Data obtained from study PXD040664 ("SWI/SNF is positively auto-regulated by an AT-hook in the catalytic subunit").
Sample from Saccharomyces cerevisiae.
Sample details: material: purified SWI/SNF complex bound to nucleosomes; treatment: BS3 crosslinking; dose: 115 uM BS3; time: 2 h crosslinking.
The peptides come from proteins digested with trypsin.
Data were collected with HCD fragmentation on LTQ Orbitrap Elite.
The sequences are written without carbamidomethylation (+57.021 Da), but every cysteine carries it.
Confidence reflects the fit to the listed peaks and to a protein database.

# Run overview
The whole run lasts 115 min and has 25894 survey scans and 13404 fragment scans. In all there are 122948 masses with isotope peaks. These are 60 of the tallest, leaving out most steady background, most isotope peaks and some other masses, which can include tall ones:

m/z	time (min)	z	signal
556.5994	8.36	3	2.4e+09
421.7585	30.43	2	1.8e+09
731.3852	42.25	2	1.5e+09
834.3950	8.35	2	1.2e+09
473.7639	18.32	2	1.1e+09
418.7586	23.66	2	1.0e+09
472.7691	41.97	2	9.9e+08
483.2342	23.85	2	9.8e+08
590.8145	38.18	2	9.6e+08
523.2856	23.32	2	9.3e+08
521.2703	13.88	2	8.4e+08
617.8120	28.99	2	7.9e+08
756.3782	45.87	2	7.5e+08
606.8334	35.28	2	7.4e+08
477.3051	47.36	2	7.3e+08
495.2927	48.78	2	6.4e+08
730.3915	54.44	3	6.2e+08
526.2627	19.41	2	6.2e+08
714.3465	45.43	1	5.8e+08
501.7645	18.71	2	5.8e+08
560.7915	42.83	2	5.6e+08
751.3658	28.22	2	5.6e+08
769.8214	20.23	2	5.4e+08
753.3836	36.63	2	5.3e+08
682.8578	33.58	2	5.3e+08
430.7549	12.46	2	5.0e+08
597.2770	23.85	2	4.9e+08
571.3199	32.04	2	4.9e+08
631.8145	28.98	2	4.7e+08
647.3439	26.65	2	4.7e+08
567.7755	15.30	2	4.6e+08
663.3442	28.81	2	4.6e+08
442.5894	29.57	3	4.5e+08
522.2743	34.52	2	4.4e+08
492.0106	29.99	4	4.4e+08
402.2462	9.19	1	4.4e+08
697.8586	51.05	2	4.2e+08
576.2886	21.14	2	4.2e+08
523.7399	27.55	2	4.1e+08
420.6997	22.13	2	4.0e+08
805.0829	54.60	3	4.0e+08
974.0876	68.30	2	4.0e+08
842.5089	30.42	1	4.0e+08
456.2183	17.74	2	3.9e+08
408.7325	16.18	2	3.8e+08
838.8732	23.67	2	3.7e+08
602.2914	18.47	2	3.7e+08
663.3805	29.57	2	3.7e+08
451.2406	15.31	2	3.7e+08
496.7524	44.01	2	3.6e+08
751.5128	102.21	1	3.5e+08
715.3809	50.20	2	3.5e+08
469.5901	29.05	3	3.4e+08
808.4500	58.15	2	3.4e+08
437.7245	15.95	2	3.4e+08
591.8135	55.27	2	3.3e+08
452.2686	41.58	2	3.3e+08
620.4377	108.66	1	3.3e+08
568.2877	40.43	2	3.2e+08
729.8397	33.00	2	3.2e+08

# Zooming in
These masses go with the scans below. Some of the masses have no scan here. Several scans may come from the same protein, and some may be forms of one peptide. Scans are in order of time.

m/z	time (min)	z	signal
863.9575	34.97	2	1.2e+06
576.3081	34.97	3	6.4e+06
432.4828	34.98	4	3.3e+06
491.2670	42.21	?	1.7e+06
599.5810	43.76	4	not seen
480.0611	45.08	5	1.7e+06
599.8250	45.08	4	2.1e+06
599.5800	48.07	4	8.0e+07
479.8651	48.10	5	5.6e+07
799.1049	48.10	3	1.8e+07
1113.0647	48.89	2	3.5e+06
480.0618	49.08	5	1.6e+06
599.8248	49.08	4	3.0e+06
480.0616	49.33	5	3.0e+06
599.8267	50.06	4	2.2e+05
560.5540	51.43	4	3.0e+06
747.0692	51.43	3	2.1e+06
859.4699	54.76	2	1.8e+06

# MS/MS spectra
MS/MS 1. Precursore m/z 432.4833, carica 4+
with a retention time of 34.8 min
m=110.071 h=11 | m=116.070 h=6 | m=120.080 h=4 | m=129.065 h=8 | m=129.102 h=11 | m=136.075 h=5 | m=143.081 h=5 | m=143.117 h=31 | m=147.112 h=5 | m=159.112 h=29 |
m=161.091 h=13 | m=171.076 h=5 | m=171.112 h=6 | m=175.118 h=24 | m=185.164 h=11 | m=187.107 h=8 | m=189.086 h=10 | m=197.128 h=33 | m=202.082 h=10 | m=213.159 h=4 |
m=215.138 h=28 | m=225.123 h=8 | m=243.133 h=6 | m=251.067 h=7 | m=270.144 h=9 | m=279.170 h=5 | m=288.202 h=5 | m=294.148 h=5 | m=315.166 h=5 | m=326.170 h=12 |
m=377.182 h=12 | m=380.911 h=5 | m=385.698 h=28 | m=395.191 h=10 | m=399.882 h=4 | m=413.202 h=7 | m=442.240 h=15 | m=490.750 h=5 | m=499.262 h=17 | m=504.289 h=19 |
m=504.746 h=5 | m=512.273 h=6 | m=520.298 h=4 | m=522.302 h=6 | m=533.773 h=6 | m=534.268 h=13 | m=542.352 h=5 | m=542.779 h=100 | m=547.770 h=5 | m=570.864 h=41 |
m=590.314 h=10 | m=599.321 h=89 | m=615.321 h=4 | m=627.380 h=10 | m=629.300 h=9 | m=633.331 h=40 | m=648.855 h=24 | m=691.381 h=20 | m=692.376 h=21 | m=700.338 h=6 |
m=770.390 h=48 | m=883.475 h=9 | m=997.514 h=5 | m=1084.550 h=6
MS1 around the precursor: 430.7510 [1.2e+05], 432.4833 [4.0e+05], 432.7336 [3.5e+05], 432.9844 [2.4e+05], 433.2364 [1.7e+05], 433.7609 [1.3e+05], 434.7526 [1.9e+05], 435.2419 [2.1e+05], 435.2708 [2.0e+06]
Candidates, best first:
- EITSVLSNLHESNKR (confidence 99%)
Explained peaks:
- y9++, 542.779
- y10++, 599.321
- y6, 770.390
- y5, 633.331
- internal-SV-CO, 159.112
- y6++, 385.698
- a2, 215.138
- y1, 175.118
- y11++, 648.855
- y12++, 692.376
- y4, 504.289
- y8++, 499.262
- y7++, 442.240
- y9-NH3++, 534.268
- internal-TS-CO, 161.091
- y6-NH3++, 377.182
- b3-H2O, 326.170
- immonium H, 110.071
- internal-VL-CO, 185.164
- y10-H2O++, 590.314
- internal-SN, 202.082
- internal-TS, 189.086
- y7, 883.475
- internal-SV, 187.107
- b2-H2O, 225.123
- b4-H2O, 413.202
- y9-H2O++, 533.773
- b2, 243.133
- y9, 1084.550
- b5-H2O, 512.273
- internal-LSN, 315.166
- internal-TS-H2O, 171.076
- y8-NH3++, 490.750
- y8, 997.514
- internal-VL, 213.159
- y10+++, 399.882
- y5-H2O, 615.321

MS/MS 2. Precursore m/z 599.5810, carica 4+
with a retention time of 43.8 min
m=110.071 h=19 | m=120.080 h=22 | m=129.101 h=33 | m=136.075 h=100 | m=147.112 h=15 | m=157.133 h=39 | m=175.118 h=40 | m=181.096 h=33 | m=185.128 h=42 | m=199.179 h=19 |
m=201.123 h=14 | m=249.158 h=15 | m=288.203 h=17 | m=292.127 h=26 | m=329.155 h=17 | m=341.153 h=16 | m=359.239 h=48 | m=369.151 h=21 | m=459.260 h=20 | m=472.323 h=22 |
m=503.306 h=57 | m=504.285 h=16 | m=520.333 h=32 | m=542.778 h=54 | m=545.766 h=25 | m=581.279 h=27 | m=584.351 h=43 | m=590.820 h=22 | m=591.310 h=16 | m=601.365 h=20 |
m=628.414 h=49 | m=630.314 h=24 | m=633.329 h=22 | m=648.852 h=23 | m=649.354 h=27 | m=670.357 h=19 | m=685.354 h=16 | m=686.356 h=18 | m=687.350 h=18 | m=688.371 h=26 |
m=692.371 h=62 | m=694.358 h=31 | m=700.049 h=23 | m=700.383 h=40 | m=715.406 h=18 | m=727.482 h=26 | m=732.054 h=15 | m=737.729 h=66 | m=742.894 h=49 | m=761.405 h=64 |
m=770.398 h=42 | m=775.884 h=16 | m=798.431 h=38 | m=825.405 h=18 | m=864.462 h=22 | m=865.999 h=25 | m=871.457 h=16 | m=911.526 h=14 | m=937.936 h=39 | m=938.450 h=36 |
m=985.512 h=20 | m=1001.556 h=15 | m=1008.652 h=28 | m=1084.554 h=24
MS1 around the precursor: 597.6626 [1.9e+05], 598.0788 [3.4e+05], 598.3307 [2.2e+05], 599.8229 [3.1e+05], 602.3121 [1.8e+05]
Relative to scan 1, the neutral mass is about 668.39 Da heavier. The peaks in common include scan 1's y1, y4, y5, y6, y9, y9++, y11++ and y12++. Shifted by that mass: scan 1's b2 to 911.526 (b8 here).
Candidates, best first:
- IALQDKEITSVLSNLHESNKR (confidence 99%)
Explained peaks:
- y19+++, 737.729
- y20+++, 761.405
- y12++, 692.371
- y9++, 542.778
- y13++, 742.894
- b2, 185.128
- y6, 770.398
- y1, 175.118
- a2, 157.133
- b7, 798.431
- y11++ M+1, 649.354
- y9, 1084.554
- y11++, 648.852
- y5, 633.329
- y17++, 985.512
- immonium H, 110.071
- y4, 504.285
- b8, 911.526

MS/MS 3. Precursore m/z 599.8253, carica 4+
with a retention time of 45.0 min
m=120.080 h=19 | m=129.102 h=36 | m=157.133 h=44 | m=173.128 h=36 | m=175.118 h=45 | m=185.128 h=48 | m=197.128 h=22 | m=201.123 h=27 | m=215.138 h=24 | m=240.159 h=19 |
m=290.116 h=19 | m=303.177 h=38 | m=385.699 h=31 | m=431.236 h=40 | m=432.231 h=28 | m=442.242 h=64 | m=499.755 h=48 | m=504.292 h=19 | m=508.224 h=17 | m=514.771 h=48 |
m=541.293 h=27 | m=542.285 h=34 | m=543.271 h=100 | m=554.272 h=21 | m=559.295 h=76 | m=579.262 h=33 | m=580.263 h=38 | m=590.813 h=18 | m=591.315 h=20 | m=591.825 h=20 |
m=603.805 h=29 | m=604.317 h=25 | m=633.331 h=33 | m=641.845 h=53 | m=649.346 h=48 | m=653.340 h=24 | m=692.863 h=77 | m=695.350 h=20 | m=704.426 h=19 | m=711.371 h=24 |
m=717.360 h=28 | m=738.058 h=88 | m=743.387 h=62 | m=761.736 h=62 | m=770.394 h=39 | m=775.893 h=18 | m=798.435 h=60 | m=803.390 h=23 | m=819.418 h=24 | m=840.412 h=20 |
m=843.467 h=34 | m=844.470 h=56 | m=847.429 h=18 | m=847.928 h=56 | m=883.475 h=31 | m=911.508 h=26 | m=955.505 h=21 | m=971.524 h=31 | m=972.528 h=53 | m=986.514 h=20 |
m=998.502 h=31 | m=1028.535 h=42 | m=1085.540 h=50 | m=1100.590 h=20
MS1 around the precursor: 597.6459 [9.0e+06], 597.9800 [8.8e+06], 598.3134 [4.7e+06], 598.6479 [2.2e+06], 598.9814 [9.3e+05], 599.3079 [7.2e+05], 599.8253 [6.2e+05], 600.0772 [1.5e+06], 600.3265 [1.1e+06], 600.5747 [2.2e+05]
Against scan 2, the neutral mass is about 0.98 Da heavier. The peaks in common include scan 2's b2, b7, y1, y4, y5 and y6. Moved by the same mass, divided by the ion's charge: scan 2's y9 to 1085.540, y9++ to 543.271, y11++ to 649.346, y12++ to 692.863, y13++ to 743.387.
Candidates, best first:
- IALQDKEITSVLSN(+0.98)LHESNKR (confidence 99%)
Explained peaks:
- y9++, 543.271
- y19+++, 738.058
- y12++, 692.863
- y7++, 442.242
- y20+++, 761.736
- y13++, 743.387
- b7, 798.435
- y9, 1085.540
- y11++, 649.346
- y8++, 499.755
- b2, 185.128
- y1, 175.118
- a2, 157.133
- y6, 770.394
- internal-LS-CO, 173.128
- y5, 633.331
- y8, 998.502
- y7, 883.475
- y6++, 385.699
- b5, 541.293
- internal-LS, 201.123
- internal-IT, 215.138
- internal-IT-H2O, 197.128
- y10-H2O++ M+1, 591.315
- y4, 504.292
- y10-H2O++, 590.813

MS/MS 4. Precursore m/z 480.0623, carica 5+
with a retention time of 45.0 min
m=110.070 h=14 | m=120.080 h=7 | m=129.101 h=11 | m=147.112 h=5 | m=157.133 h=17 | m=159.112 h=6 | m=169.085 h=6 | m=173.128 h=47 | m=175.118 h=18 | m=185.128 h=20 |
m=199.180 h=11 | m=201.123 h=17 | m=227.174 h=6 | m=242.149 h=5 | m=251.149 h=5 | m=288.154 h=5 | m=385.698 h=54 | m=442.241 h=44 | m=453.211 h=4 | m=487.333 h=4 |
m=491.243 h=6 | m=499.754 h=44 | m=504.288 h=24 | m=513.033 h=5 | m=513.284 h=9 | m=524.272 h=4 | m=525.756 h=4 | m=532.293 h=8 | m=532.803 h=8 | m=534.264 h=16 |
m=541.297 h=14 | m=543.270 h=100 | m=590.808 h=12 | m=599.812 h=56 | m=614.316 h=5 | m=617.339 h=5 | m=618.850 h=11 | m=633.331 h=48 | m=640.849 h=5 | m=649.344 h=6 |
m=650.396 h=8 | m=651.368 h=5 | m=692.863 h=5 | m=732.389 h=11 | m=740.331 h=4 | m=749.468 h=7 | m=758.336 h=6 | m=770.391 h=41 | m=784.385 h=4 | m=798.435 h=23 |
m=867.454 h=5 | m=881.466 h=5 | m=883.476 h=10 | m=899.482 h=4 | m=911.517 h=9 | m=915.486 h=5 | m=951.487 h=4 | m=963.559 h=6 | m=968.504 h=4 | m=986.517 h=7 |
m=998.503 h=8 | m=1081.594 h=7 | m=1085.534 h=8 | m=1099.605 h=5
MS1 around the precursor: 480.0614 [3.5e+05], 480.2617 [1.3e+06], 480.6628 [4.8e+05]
The same neutral mass as scan 3, in a different charge state and at about the same time. The peaks in common include that scan's y7, y7++, y8, y8++, y9, y9++, y11++ and y12++.
Candidates, best first:
- IALQDKEITSVLSN(+0.98)LHESNKR (confidence 99%)
Explained peaks:
- y9++, 543.270
- y10++, 599.812
- y6++, 385.698
- y5, 633.331
- internal-LS-CO, 173.128
- y7++, 442.241
- y8++, 499.754
- y6, 770.391
- y4, 504.288
- b7, 798.435
- b2, 185.128
- y1, 175.118
- a2, 157.133
- internal-LS, 201.123
- y9-H2O++, 534.264
- b5, 541.297
- immonium H, 110.070
- y10-H2O++, 590.808
- y7, 883.476
- b8, 911.517
- y8, 998.503
- y9, 1085.534
- b10-H2O, 1081.594
- y8-NH3++, 491.243
- y11++, 649.344
- y12++, 692.863
- b10, 1099.605
- internal-LH, 251.149
- internal-LQ, 242.149
- internal-TSV, 288.154
- internal-SN(+0.98)LH, 453.211
- b5-NH3, 524.272

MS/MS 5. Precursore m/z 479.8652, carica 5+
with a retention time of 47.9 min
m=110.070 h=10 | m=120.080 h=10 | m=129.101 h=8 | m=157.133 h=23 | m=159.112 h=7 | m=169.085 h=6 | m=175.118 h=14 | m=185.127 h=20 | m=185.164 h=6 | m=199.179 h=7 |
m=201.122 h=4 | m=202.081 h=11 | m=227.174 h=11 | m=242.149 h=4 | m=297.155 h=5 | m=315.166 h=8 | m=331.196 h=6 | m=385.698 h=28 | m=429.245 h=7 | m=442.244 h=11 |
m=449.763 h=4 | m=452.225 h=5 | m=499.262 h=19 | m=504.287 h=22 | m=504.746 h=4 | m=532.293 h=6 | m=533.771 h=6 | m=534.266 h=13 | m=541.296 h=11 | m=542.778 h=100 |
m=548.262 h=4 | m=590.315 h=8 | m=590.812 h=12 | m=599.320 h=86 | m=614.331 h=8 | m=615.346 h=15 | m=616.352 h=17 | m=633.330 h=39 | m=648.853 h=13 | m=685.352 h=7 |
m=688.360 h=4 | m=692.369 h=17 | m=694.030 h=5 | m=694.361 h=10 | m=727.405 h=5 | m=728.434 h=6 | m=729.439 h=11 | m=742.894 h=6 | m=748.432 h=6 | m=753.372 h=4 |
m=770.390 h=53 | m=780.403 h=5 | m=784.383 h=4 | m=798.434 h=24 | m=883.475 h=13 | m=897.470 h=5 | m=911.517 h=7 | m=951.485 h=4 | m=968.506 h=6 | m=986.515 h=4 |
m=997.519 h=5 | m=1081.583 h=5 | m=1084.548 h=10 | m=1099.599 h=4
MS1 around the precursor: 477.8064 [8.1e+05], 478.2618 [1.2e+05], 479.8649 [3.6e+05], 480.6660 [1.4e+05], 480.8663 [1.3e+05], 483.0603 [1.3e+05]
Same neutral mass as scan 2, at another charge, but 4 min later. Shared peaks include that scan's y4, y5, y6, y9, y9++, y11++, y12++ and y13++.
Candidates, best first:
- IALQDKEITSVLSNLHESNKR (confidence 99%)
Explained peaks:
- y9++, 542.778
- y10++, 599.320
- y6, 770.390
- y5, 633.330
- y6++, 385.698
- b7, 798.434
- a2, 157.133
- y4, 504.287
- b2, 185.127
- y8++, 499.262
- y12++, 692.369
- y1, 175.118
- y11++, 648.853
- y7, 883.475
- y9-NH3++, 534.266
- y10-NH3++, 590.812
- y7++, 442.244
- b5, 541.296
- internal-SN, 202.081
- immonium H, 110.070
- y9, 1084.548
- y10-H2O++, 590.315
- internal-LSN, 315.166
- b8, 911.517
- y13++, 742.894
- y9-H2O++, 533.771
- y8, 997.519
- b10-H2O, 1081.583
- internal-SNLH, 452.225
- internal-LSN-H2O, 297.155
- b10, 1099.599
- internal-LQ, 242.149
- internal-LS, 201.122

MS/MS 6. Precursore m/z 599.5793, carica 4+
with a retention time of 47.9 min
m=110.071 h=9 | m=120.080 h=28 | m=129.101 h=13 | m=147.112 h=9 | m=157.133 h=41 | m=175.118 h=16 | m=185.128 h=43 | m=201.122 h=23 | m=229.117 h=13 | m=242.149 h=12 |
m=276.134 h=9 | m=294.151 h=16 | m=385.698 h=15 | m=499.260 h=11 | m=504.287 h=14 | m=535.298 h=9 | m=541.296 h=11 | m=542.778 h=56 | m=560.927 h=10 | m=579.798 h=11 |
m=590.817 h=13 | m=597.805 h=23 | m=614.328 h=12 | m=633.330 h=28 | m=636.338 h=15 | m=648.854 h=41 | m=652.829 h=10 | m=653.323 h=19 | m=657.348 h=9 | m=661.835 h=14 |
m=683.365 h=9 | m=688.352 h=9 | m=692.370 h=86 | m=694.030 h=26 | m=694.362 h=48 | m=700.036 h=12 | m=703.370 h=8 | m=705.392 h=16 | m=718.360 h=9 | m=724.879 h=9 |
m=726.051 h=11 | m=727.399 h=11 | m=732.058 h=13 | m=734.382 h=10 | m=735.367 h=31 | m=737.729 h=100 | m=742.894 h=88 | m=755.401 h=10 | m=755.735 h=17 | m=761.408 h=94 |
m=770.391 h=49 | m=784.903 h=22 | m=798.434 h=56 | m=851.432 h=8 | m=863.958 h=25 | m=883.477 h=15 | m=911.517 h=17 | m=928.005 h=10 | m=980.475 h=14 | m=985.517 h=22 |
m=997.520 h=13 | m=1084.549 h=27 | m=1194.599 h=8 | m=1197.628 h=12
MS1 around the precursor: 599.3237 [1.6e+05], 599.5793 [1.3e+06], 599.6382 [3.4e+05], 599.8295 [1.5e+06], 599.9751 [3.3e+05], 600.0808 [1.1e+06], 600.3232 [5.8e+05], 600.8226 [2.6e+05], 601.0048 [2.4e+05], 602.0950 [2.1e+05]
Same neutral mass as scan 5, at another charge and at about the same time. Recurring here: scan 5's y7, y8, y8++, y9, y9++, y11++, y12++ and y13++.
Candidates, best first:
- IALQDKEITSVLSNLHESNKR (confidence 99%)
Explained peaks:
- y19+++, 737.729
- y20+++, 761.408
- y13++, 742.894
- y12++, 692.370
- y9++, 542.778
- b7, 798.434
- y6, 770.391
- b2, 185.128
- a2, 157.133
- y11++, 648.854
- y5, 633.330
- y9, 1084.549
- y15++, 863.958
- internal-LS, 201.122
- y17++, 985.517
- b8, 911.517
- y1, 175.118
- y7, 883.477
- y6++, 385.698
- y4, 504.287
- y8, 997.520
- y10, 1197.628
- y18+++, 700.036
- internal-LQ, 242.149
- y8++, 499.260
- b5, 541.296
- y16++, 928.005
- y13-NH3++, 734.382
- y17+++, 657.348
- immonium H, 110.071
- y12-H2O++, 683.365

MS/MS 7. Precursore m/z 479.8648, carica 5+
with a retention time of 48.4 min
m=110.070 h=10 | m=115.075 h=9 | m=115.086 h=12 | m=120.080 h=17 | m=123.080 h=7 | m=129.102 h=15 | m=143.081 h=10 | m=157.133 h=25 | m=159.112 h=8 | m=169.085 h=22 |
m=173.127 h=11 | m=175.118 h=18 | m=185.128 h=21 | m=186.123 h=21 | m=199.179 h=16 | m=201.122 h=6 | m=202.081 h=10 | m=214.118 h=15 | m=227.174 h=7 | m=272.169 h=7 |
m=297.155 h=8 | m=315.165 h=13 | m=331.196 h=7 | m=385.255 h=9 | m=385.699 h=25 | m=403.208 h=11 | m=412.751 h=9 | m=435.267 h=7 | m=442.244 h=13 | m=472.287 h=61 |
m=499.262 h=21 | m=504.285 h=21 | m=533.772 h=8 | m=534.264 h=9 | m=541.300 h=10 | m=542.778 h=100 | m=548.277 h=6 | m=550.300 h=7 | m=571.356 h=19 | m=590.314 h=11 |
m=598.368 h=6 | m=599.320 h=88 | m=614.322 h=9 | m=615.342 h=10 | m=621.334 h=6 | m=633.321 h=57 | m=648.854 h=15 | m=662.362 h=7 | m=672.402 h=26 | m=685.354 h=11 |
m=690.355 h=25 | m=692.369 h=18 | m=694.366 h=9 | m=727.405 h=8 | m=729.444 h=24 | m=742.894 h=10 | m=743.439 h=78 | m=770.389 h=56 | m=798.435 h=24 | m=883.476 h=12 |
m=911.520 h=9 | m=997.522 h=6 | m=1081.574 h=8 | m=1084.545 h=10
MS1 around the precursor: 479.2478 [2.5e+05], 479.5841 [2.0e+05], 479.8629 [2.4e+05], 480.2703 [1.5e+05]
Same neutral mass as scan 6, at another charge. Shared peaks include that scan's y7, y8, y8++, y9, y9++, y11++, y12++ and y13++.
Candidates, best first:
- IALQDKEITSVLSNLHESNKR (confidence 99%)
Explained peaks:
- y9++, 542.778
- y10++, 599.320
- y6, 770.389
- a2, 157.133
- y6++, 385.699
- b7, 798.435
- y8++, 499.262
- y4, 504.285
- b2, 185.128
- y12++, 692.369
- y1, 175.118
- y11++, 648.854
- internal-LSN, 315.165
- y7++, 442.244
- y7, 883.476
- y10-H2O++, 590.314
- internal-LS-CO, 173.127
- y13++, 742.894
- internal-SN, 202.081
- y9, 1084.545
- immonium H, 110.070
- b5, 541.300
- y9-NH3++, 534.264
- b8, 911.520
- y9-H2O++, 533.772
- internal-LSN-H2O, 297.155
- b10-H2O, 1081.574
- b10++, 550.300
- internal-LS, 201.122
- y8, 997.522

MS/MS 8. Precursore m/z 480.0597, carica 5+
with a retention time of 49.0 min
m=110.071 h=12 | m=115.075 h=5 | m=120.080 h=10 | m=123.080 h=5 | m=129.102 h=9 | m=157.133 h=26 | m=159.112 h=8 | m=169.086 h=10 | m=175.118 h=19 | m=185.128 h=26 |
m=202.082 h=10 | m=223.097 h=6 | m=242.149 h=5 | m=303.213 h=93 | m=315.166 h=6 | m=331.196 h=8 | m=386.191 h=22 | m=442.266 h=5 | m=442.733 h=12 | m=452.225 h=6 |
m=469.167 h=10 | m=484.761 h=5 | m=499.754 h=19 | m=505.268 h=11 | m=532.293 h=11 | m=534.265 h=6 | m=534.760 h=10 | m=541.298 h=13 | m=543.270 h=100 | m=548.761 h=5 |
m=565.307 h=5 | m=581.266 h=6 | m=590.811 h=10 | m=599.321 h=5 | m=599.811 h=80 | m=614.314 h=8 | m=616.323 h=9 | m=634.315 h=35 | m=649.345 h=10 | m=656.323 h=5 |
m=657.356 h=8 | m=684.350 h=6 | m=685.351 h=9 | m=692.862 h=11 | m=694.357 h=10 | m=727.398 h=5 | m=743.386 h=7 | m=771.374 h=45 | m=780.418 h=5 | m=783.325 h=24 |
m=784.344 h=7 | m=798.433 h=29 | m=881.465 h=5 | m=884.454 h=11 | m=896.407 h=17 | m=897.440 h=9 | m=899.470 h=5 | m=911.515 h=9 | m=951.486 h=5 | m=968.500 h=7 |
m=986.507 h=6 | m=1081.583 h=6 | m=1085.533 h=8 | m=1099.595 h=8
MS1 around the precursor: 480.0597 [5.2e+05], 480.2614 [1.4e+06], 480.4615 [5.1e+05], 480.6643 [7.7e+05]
Same neutral mass as scan 3, in a different charge state, but 4 min later. A modification may sit on another residue here, which would move the fragments between the two sites. The peaks in common include scan 3's b7, y1, y8++, y9, y9++, y11++, y12++ and y13++.
Candidates, best first:
- IALQDKEITSVLSNLHESN(+0.98)KR (confidence 99%)
Explained peaks:
- y9++, 543.270
- y2, 303.213
- y10++, 599.811
- y6, 771.374
- y5, 634.315
- b7, 798.433
- b2, 185.128
- a2, 157.133
- y6++, 386.191
- y1, 175.118
- y8++, 499.754
- b5, 541.298
- immonium H, 110.071
- y7++, 442.733
- y12++, 692.862
- y7, 884.454
- y4, 505.268
- internal-SN, 202.082
- y11++, 649.345
- y9-NH3++, 534.760
- y10-H2O++, 590.811
- internal-HESN(+0.98), 469.167
- b8, 911.515
- y9, 1085.533
- b10, 1099.595
- y13++, 743.386
- internal-LSN, 315.166
- internal-SNLH, 452.225
- b10-H2O, 1081.583
- y12-NH3++, 684.350
- y9-H2O++, 534.265
- b7-H2O, 780.418
- internal-LQ, 242.149

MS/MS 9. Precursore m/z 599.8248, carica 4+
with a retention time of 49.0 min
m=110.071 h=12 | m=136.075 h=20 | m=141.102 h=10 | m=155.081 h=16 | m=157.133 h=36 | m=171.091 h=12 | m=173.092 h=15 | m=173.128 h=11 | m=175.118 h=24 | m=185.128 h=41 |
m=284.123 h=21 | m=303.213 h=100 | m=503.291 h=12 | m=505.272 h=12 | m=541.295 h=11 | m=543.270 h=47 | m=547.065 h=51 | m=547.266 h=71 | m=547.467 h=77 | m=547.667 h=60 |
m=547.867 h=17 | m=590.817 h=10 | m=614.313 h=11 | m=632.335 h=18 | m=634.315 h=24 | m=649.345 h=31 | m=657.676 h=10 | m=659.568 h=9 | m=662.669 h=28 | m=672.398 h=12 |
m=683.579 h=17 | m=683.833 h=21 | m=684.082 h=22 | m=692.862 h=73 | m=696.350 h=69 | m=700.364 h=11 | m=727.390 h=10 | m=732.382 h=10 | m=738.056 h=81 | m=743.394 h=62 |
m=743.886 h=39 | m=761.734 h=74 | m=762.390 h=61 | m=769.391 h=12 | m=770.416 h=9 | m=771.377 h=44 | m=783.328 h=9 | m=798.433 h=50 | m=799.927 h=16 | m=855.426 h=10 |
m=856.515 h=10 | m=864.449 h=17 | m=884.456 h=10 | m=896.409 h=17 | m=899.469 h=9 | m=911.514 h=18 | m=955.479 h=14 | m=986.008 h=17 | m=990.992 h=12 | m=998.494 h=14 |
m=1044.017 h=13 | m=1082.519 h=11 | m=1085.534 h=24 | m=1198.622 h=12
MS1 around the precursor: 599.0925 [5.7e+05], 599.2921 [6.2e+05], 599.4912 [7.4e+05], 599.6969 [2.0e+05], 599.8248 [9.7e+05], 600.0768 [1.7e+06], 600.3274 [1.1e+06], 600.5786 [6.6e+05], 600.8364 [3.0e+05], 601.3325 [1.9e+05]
The same precursor as scan 3, but 4 min later. A modification may sit on another residue here, which would move the fragments between the two sites. The peaks in common include scan 3's y1, y8, y9, y9++, y11++, y12++, y19+++ and y20+++.
Candidates, best first:
- IALQDKEITSVLSNLHESN(+0.98)KR (confidence 99%)
Explained peaks:
- y2, 303.213
- y19+++, 738.056
- y20+++, 761.734
- y12++, 692.862
- b7, 798.433
- y9++, 543.270
- y6, 771.377
- b2, 185.128
- a2, 157.133
- y11++, 649.345
- y9, 1085.534
- y1, 175.118
- y5, 634.315
- b8, 911.514
- y17++, 986.008
- y15++, 864.449
- y14++, 799.927
- y8, 998.494
- immonium H, 110.071
- y10, 1198.622
- y4, 505.272
- y18+++, 700.364
- b5, 541.295
- y17+++, 657.676
- y7, 884.456

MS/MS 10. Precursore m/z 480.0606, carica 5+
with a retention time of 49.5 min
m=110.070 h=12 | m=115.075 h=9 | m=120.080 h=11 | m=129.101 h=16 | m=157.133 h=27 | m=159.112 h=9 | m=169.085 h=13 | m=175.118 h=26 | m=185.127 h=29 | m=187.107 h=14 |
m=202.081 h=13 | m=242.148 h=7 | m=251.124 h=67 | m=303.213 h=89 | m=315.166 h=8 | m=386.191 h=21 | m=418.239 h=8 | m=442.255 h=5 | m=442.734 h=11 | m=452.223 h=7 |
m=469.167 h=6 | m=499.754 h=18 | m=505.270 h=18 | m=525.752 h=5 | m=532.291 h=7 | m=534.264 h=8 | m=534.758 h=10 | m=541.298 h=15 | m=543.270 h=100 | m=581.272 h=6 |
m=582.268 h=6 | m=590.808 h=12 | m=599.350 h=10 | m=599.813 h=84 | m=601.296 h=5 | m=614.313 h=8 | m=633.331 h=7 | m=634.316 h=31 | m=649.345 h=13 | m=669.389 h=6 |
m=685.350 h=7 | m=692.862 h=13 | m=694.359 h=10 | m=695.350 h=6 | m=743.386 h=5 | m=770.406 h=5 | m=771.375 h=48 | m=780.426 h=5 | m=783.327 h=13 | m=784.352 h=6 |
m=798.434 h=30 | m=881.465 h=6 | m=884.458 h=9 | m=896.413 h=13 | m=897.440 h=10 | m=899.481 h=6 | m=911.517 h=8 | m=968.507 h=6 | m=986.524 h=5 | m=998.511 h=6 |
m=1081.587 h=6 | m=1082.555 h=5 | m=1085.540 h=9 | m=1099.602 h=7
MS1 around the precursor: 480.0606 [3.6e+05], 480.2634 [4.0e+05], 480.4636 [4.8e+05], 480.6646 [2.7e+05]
Same neutral mass as scan 9, at another charge and at about the same time. Recurring here: that scan's y5, y6, y7, y8, y9, y9++, y11++ and y12++.
Candidates, best first:
- IALQDKEITSVLSNLHESN(+0.98)KR (confidence 99%)
Explained peaks:
- y9++, 543.270
- y2, 303.213
- y10++, 599.813
- y6, 771.375
- y5, 634.316
- b7, 798.434
- b2, 185.127
- a2, 157.133
- y1, 175.118
- y6++, 386.191
- y8++, 499.754
- y4, 505.270
- b5, 541.298
- internal-SV, 187.107
- y11++, 649.345
- y12++, 692.862
- internal-SN, 202.081
- immonium H, 110.070
- y10-H2O++, 590.808
- y7++, 442.734
- y9-NH3++, 534.758
- y7, 884.458
- internal-SV-CO, 159.112
- y9, 1085.540
- internal-LSN, 315.166
- y3, 418.239
- y9-H2O++, 534.264
- b8, 911.517
- b10, 1099.602
- internal-LQ, 242.148
- internal-SNLH, 452.223
- internal-HESN(+0.98), 469.167
- y8, 998.511
- b10-H2O, 1081.587
- b6, 669.389
- y13++, 743.386
- b7-H2O, 780.426

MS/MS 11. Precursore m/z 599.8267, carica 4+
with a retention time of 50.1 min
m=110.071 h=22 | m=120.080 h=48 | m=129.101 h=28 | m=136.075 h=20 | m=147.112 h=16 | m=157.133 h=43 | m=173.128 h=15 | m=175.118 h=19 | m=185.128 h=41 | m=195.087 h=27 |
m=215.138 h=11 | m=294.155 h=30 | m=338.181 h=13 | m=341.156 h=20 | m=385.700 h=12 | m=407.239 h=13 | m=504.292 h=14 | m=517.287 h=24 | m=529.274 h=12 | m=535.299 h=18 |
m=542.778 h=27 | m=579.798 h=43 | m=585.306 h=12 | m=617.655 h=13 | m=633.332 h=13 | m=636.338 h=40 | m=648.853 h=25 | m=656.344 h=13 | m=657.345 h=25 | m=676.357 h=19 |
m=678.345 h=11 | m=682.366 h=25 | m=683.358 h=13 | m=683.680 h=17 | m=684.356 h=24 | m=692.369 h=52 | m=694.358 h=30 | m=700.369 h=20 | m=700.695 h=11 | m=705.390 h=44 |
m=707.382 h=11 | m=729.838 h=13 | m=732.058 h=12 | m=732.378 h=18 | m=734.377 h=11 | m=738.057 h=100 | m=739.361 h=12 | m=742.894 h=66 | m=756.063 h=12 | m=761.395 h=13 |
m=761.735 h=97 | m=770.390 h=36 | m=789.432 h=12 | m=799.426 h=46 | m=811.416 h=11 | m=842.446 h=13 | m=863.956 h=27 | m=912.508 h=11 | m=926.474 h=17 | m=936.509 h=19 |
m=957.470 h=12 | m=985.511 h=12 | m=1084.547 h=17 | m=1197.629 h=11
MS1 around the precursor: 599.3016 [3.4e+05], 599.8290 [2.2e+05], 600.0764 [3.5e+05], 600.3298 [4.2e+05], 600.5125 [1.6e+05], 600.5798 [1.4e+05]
Candidates, best first:
- IALQDKEITSVLSNLHESNKR via the M+1 peak (confidence 45%)
- IALQ(+0.98)DKEITSVLSNLHESNKR (confidence 45%)
A deamidated peptide is hard to tell from a heavier isotope of the unmodified one.
Explained peaks (first sequence):
- y13++, 742.894
- y12++, 692.369
- y14++, 799.426
- a2, 157.133
- b2, 185.128
- y6, 770.390
- y15++, 863.956
- y9++, 542.778
- y17+++, 657.345
- y11++, 648.853
- immonium H, 110.071
- y1, 175.118
- y9, 1084.547
- y4, 504.292
- y12-H2O++, 683.358
- y5, 633.332
- y17++, 985.511
- y6++, 385.700
- y13-NH3++, 734.377
- y10, 1197.629

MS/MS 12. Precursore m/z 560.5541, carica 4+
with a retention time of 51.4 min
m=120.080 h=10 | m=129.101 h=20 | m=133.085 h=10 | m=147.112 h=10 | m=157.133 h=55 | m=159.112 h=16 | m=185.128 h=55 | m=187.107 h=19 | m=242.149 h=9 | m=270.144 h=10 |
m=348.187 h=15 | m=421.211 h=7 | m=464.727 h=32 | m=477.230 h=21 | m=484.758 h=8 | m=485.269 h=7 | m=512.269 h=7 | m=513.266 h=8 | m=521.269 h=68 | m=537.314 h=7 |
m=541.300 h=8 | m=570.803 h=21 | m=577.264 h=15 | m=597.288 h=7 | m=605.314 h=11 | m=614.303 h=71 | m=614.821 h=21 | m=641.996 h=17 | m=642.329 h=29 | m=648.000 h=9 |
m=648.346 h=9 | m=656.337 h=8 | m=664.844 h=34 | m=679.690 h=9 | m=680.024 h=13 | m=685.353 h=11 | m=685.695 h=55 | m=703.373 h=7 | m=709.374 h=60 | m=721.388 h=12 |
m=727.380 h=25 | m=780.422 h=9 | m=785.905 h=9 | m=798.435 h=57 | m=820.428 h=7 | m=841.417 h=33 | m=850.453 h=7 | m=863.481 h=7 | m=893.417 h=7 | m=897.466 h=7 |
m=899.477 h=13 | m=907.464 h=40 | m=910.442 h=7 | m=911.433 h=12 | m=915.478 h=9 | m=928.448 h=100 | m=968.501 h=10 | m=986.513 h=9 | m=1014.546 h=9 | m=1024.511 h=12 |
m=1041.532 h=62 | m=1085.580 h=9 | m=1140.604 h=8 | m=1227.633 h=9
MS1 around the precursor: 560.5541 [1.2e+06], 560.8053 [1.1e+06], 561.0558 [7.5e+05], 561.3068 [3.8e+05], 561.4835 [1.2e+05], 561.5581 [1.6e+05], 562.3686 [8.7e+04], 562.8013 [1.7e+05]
Compared with scan 7, the neutral mass is about 156.10 Da lighter. Shared peaks include scan 7's b2, b5 and b7. Moved by the same mass, divided by the ion's charge: scan 7's y4 to 348.187 (y3 here), y8 to 841.417 (y7 here), y8++ to 421.211 (y7++ here), y9 to 928.448 (y8 here), y9++ to 464.727 (y8++ here).
Candidates, best first:
- IALQDKEITSVLSNLHESNK (confidence 99%)
Explained peaks:
- y8, 928.448
- y9++, 521.269
- y9, 1041.532
- y19+++, 709.374
- b7, 798.435
- y18+++, 685.695
- b2, 185.128
- a2, 157.133
- y16++, 907.464
- y12++, 664.844
- y7, 841.417
- y8++, 464.727
- y10++, 570.803
- y4, 477.230
- y1-H2O, 129.101
- internal-SV, 187.107
- internal-SV-CO, 159.112
- y3, 348.187
- y13++, 721.388
- y9-NH3, 1024.511
- y16+++, 605.314
- y1, 147.112
- y17+++, 648.000
- y11, 1227.633
- y14++, 785.905
- b7-H2O, 780.422
- internal-LQ, 242.149
- y12-NH3++, 656.337
- y10, 1140.604
- b5, 541.300
- y8-H2O, 910.442
- y9-H2O++, 512.269
- internal-LQDK, 485.269
- y7++, 421.211

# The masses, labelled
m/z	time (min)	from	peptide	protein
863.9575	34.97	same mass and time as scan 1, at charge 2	EITSVLSNLHESNKR	SNF12
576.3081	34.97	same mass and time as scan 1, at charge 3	EITSVLSNLHESNKR	SNF12
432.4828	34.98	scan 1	EITSVLSNLHESNKR	SNF12
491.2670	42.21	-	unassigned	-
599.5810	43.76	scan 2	IALQDKEITSVLSNLHESNKR	SNF12
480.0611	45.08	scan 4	IALQDKEITSVLSN(+0.98)LHESNKR	SNF12
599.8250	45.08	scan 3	IALQDKEITSVLSN(+0.98)LHESNKR	SNF12
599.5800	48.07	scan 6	IALQDKEITSVLSNLHESNKR	SNF12
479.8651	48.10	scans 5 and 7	IALQDKEITSVLSNLHESNKR	SNF12
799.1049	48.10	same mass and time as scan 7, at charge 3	IALQDKEITSVLSNLHESNKR	SNF12
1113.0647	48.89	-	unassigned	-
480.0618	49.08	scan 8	IALQDKEITSVLSNLHESN(+0.98)KR	SNF12
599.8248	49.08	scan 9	IALQDKEITSVLSNLHESN(+0.98)KR	SNF12
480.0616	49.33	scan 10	IALQDKEITSVLSNLHESN(+0.98)KR	SNF12
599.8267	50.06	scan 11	IALQDKEITSVLSNLHESNKR via the M+1 peak (uncertain)	SNF12
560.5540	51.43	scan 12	IALQDKEITSVLSNLHESNK	SNF12
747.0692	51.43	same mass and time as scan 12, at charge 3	IALQDKEITSVLSNLHESNK	SNF12
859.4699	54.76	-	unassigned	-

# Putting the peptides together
- Scans 1, 2, 3, 4, 5, 6, 7, 8, 9, 10, 11 and 12: 3 peptides of Transcription regulatory protein SNF12 (SNF12, P53628). These scans cover residues 480-500 of its 566 residues.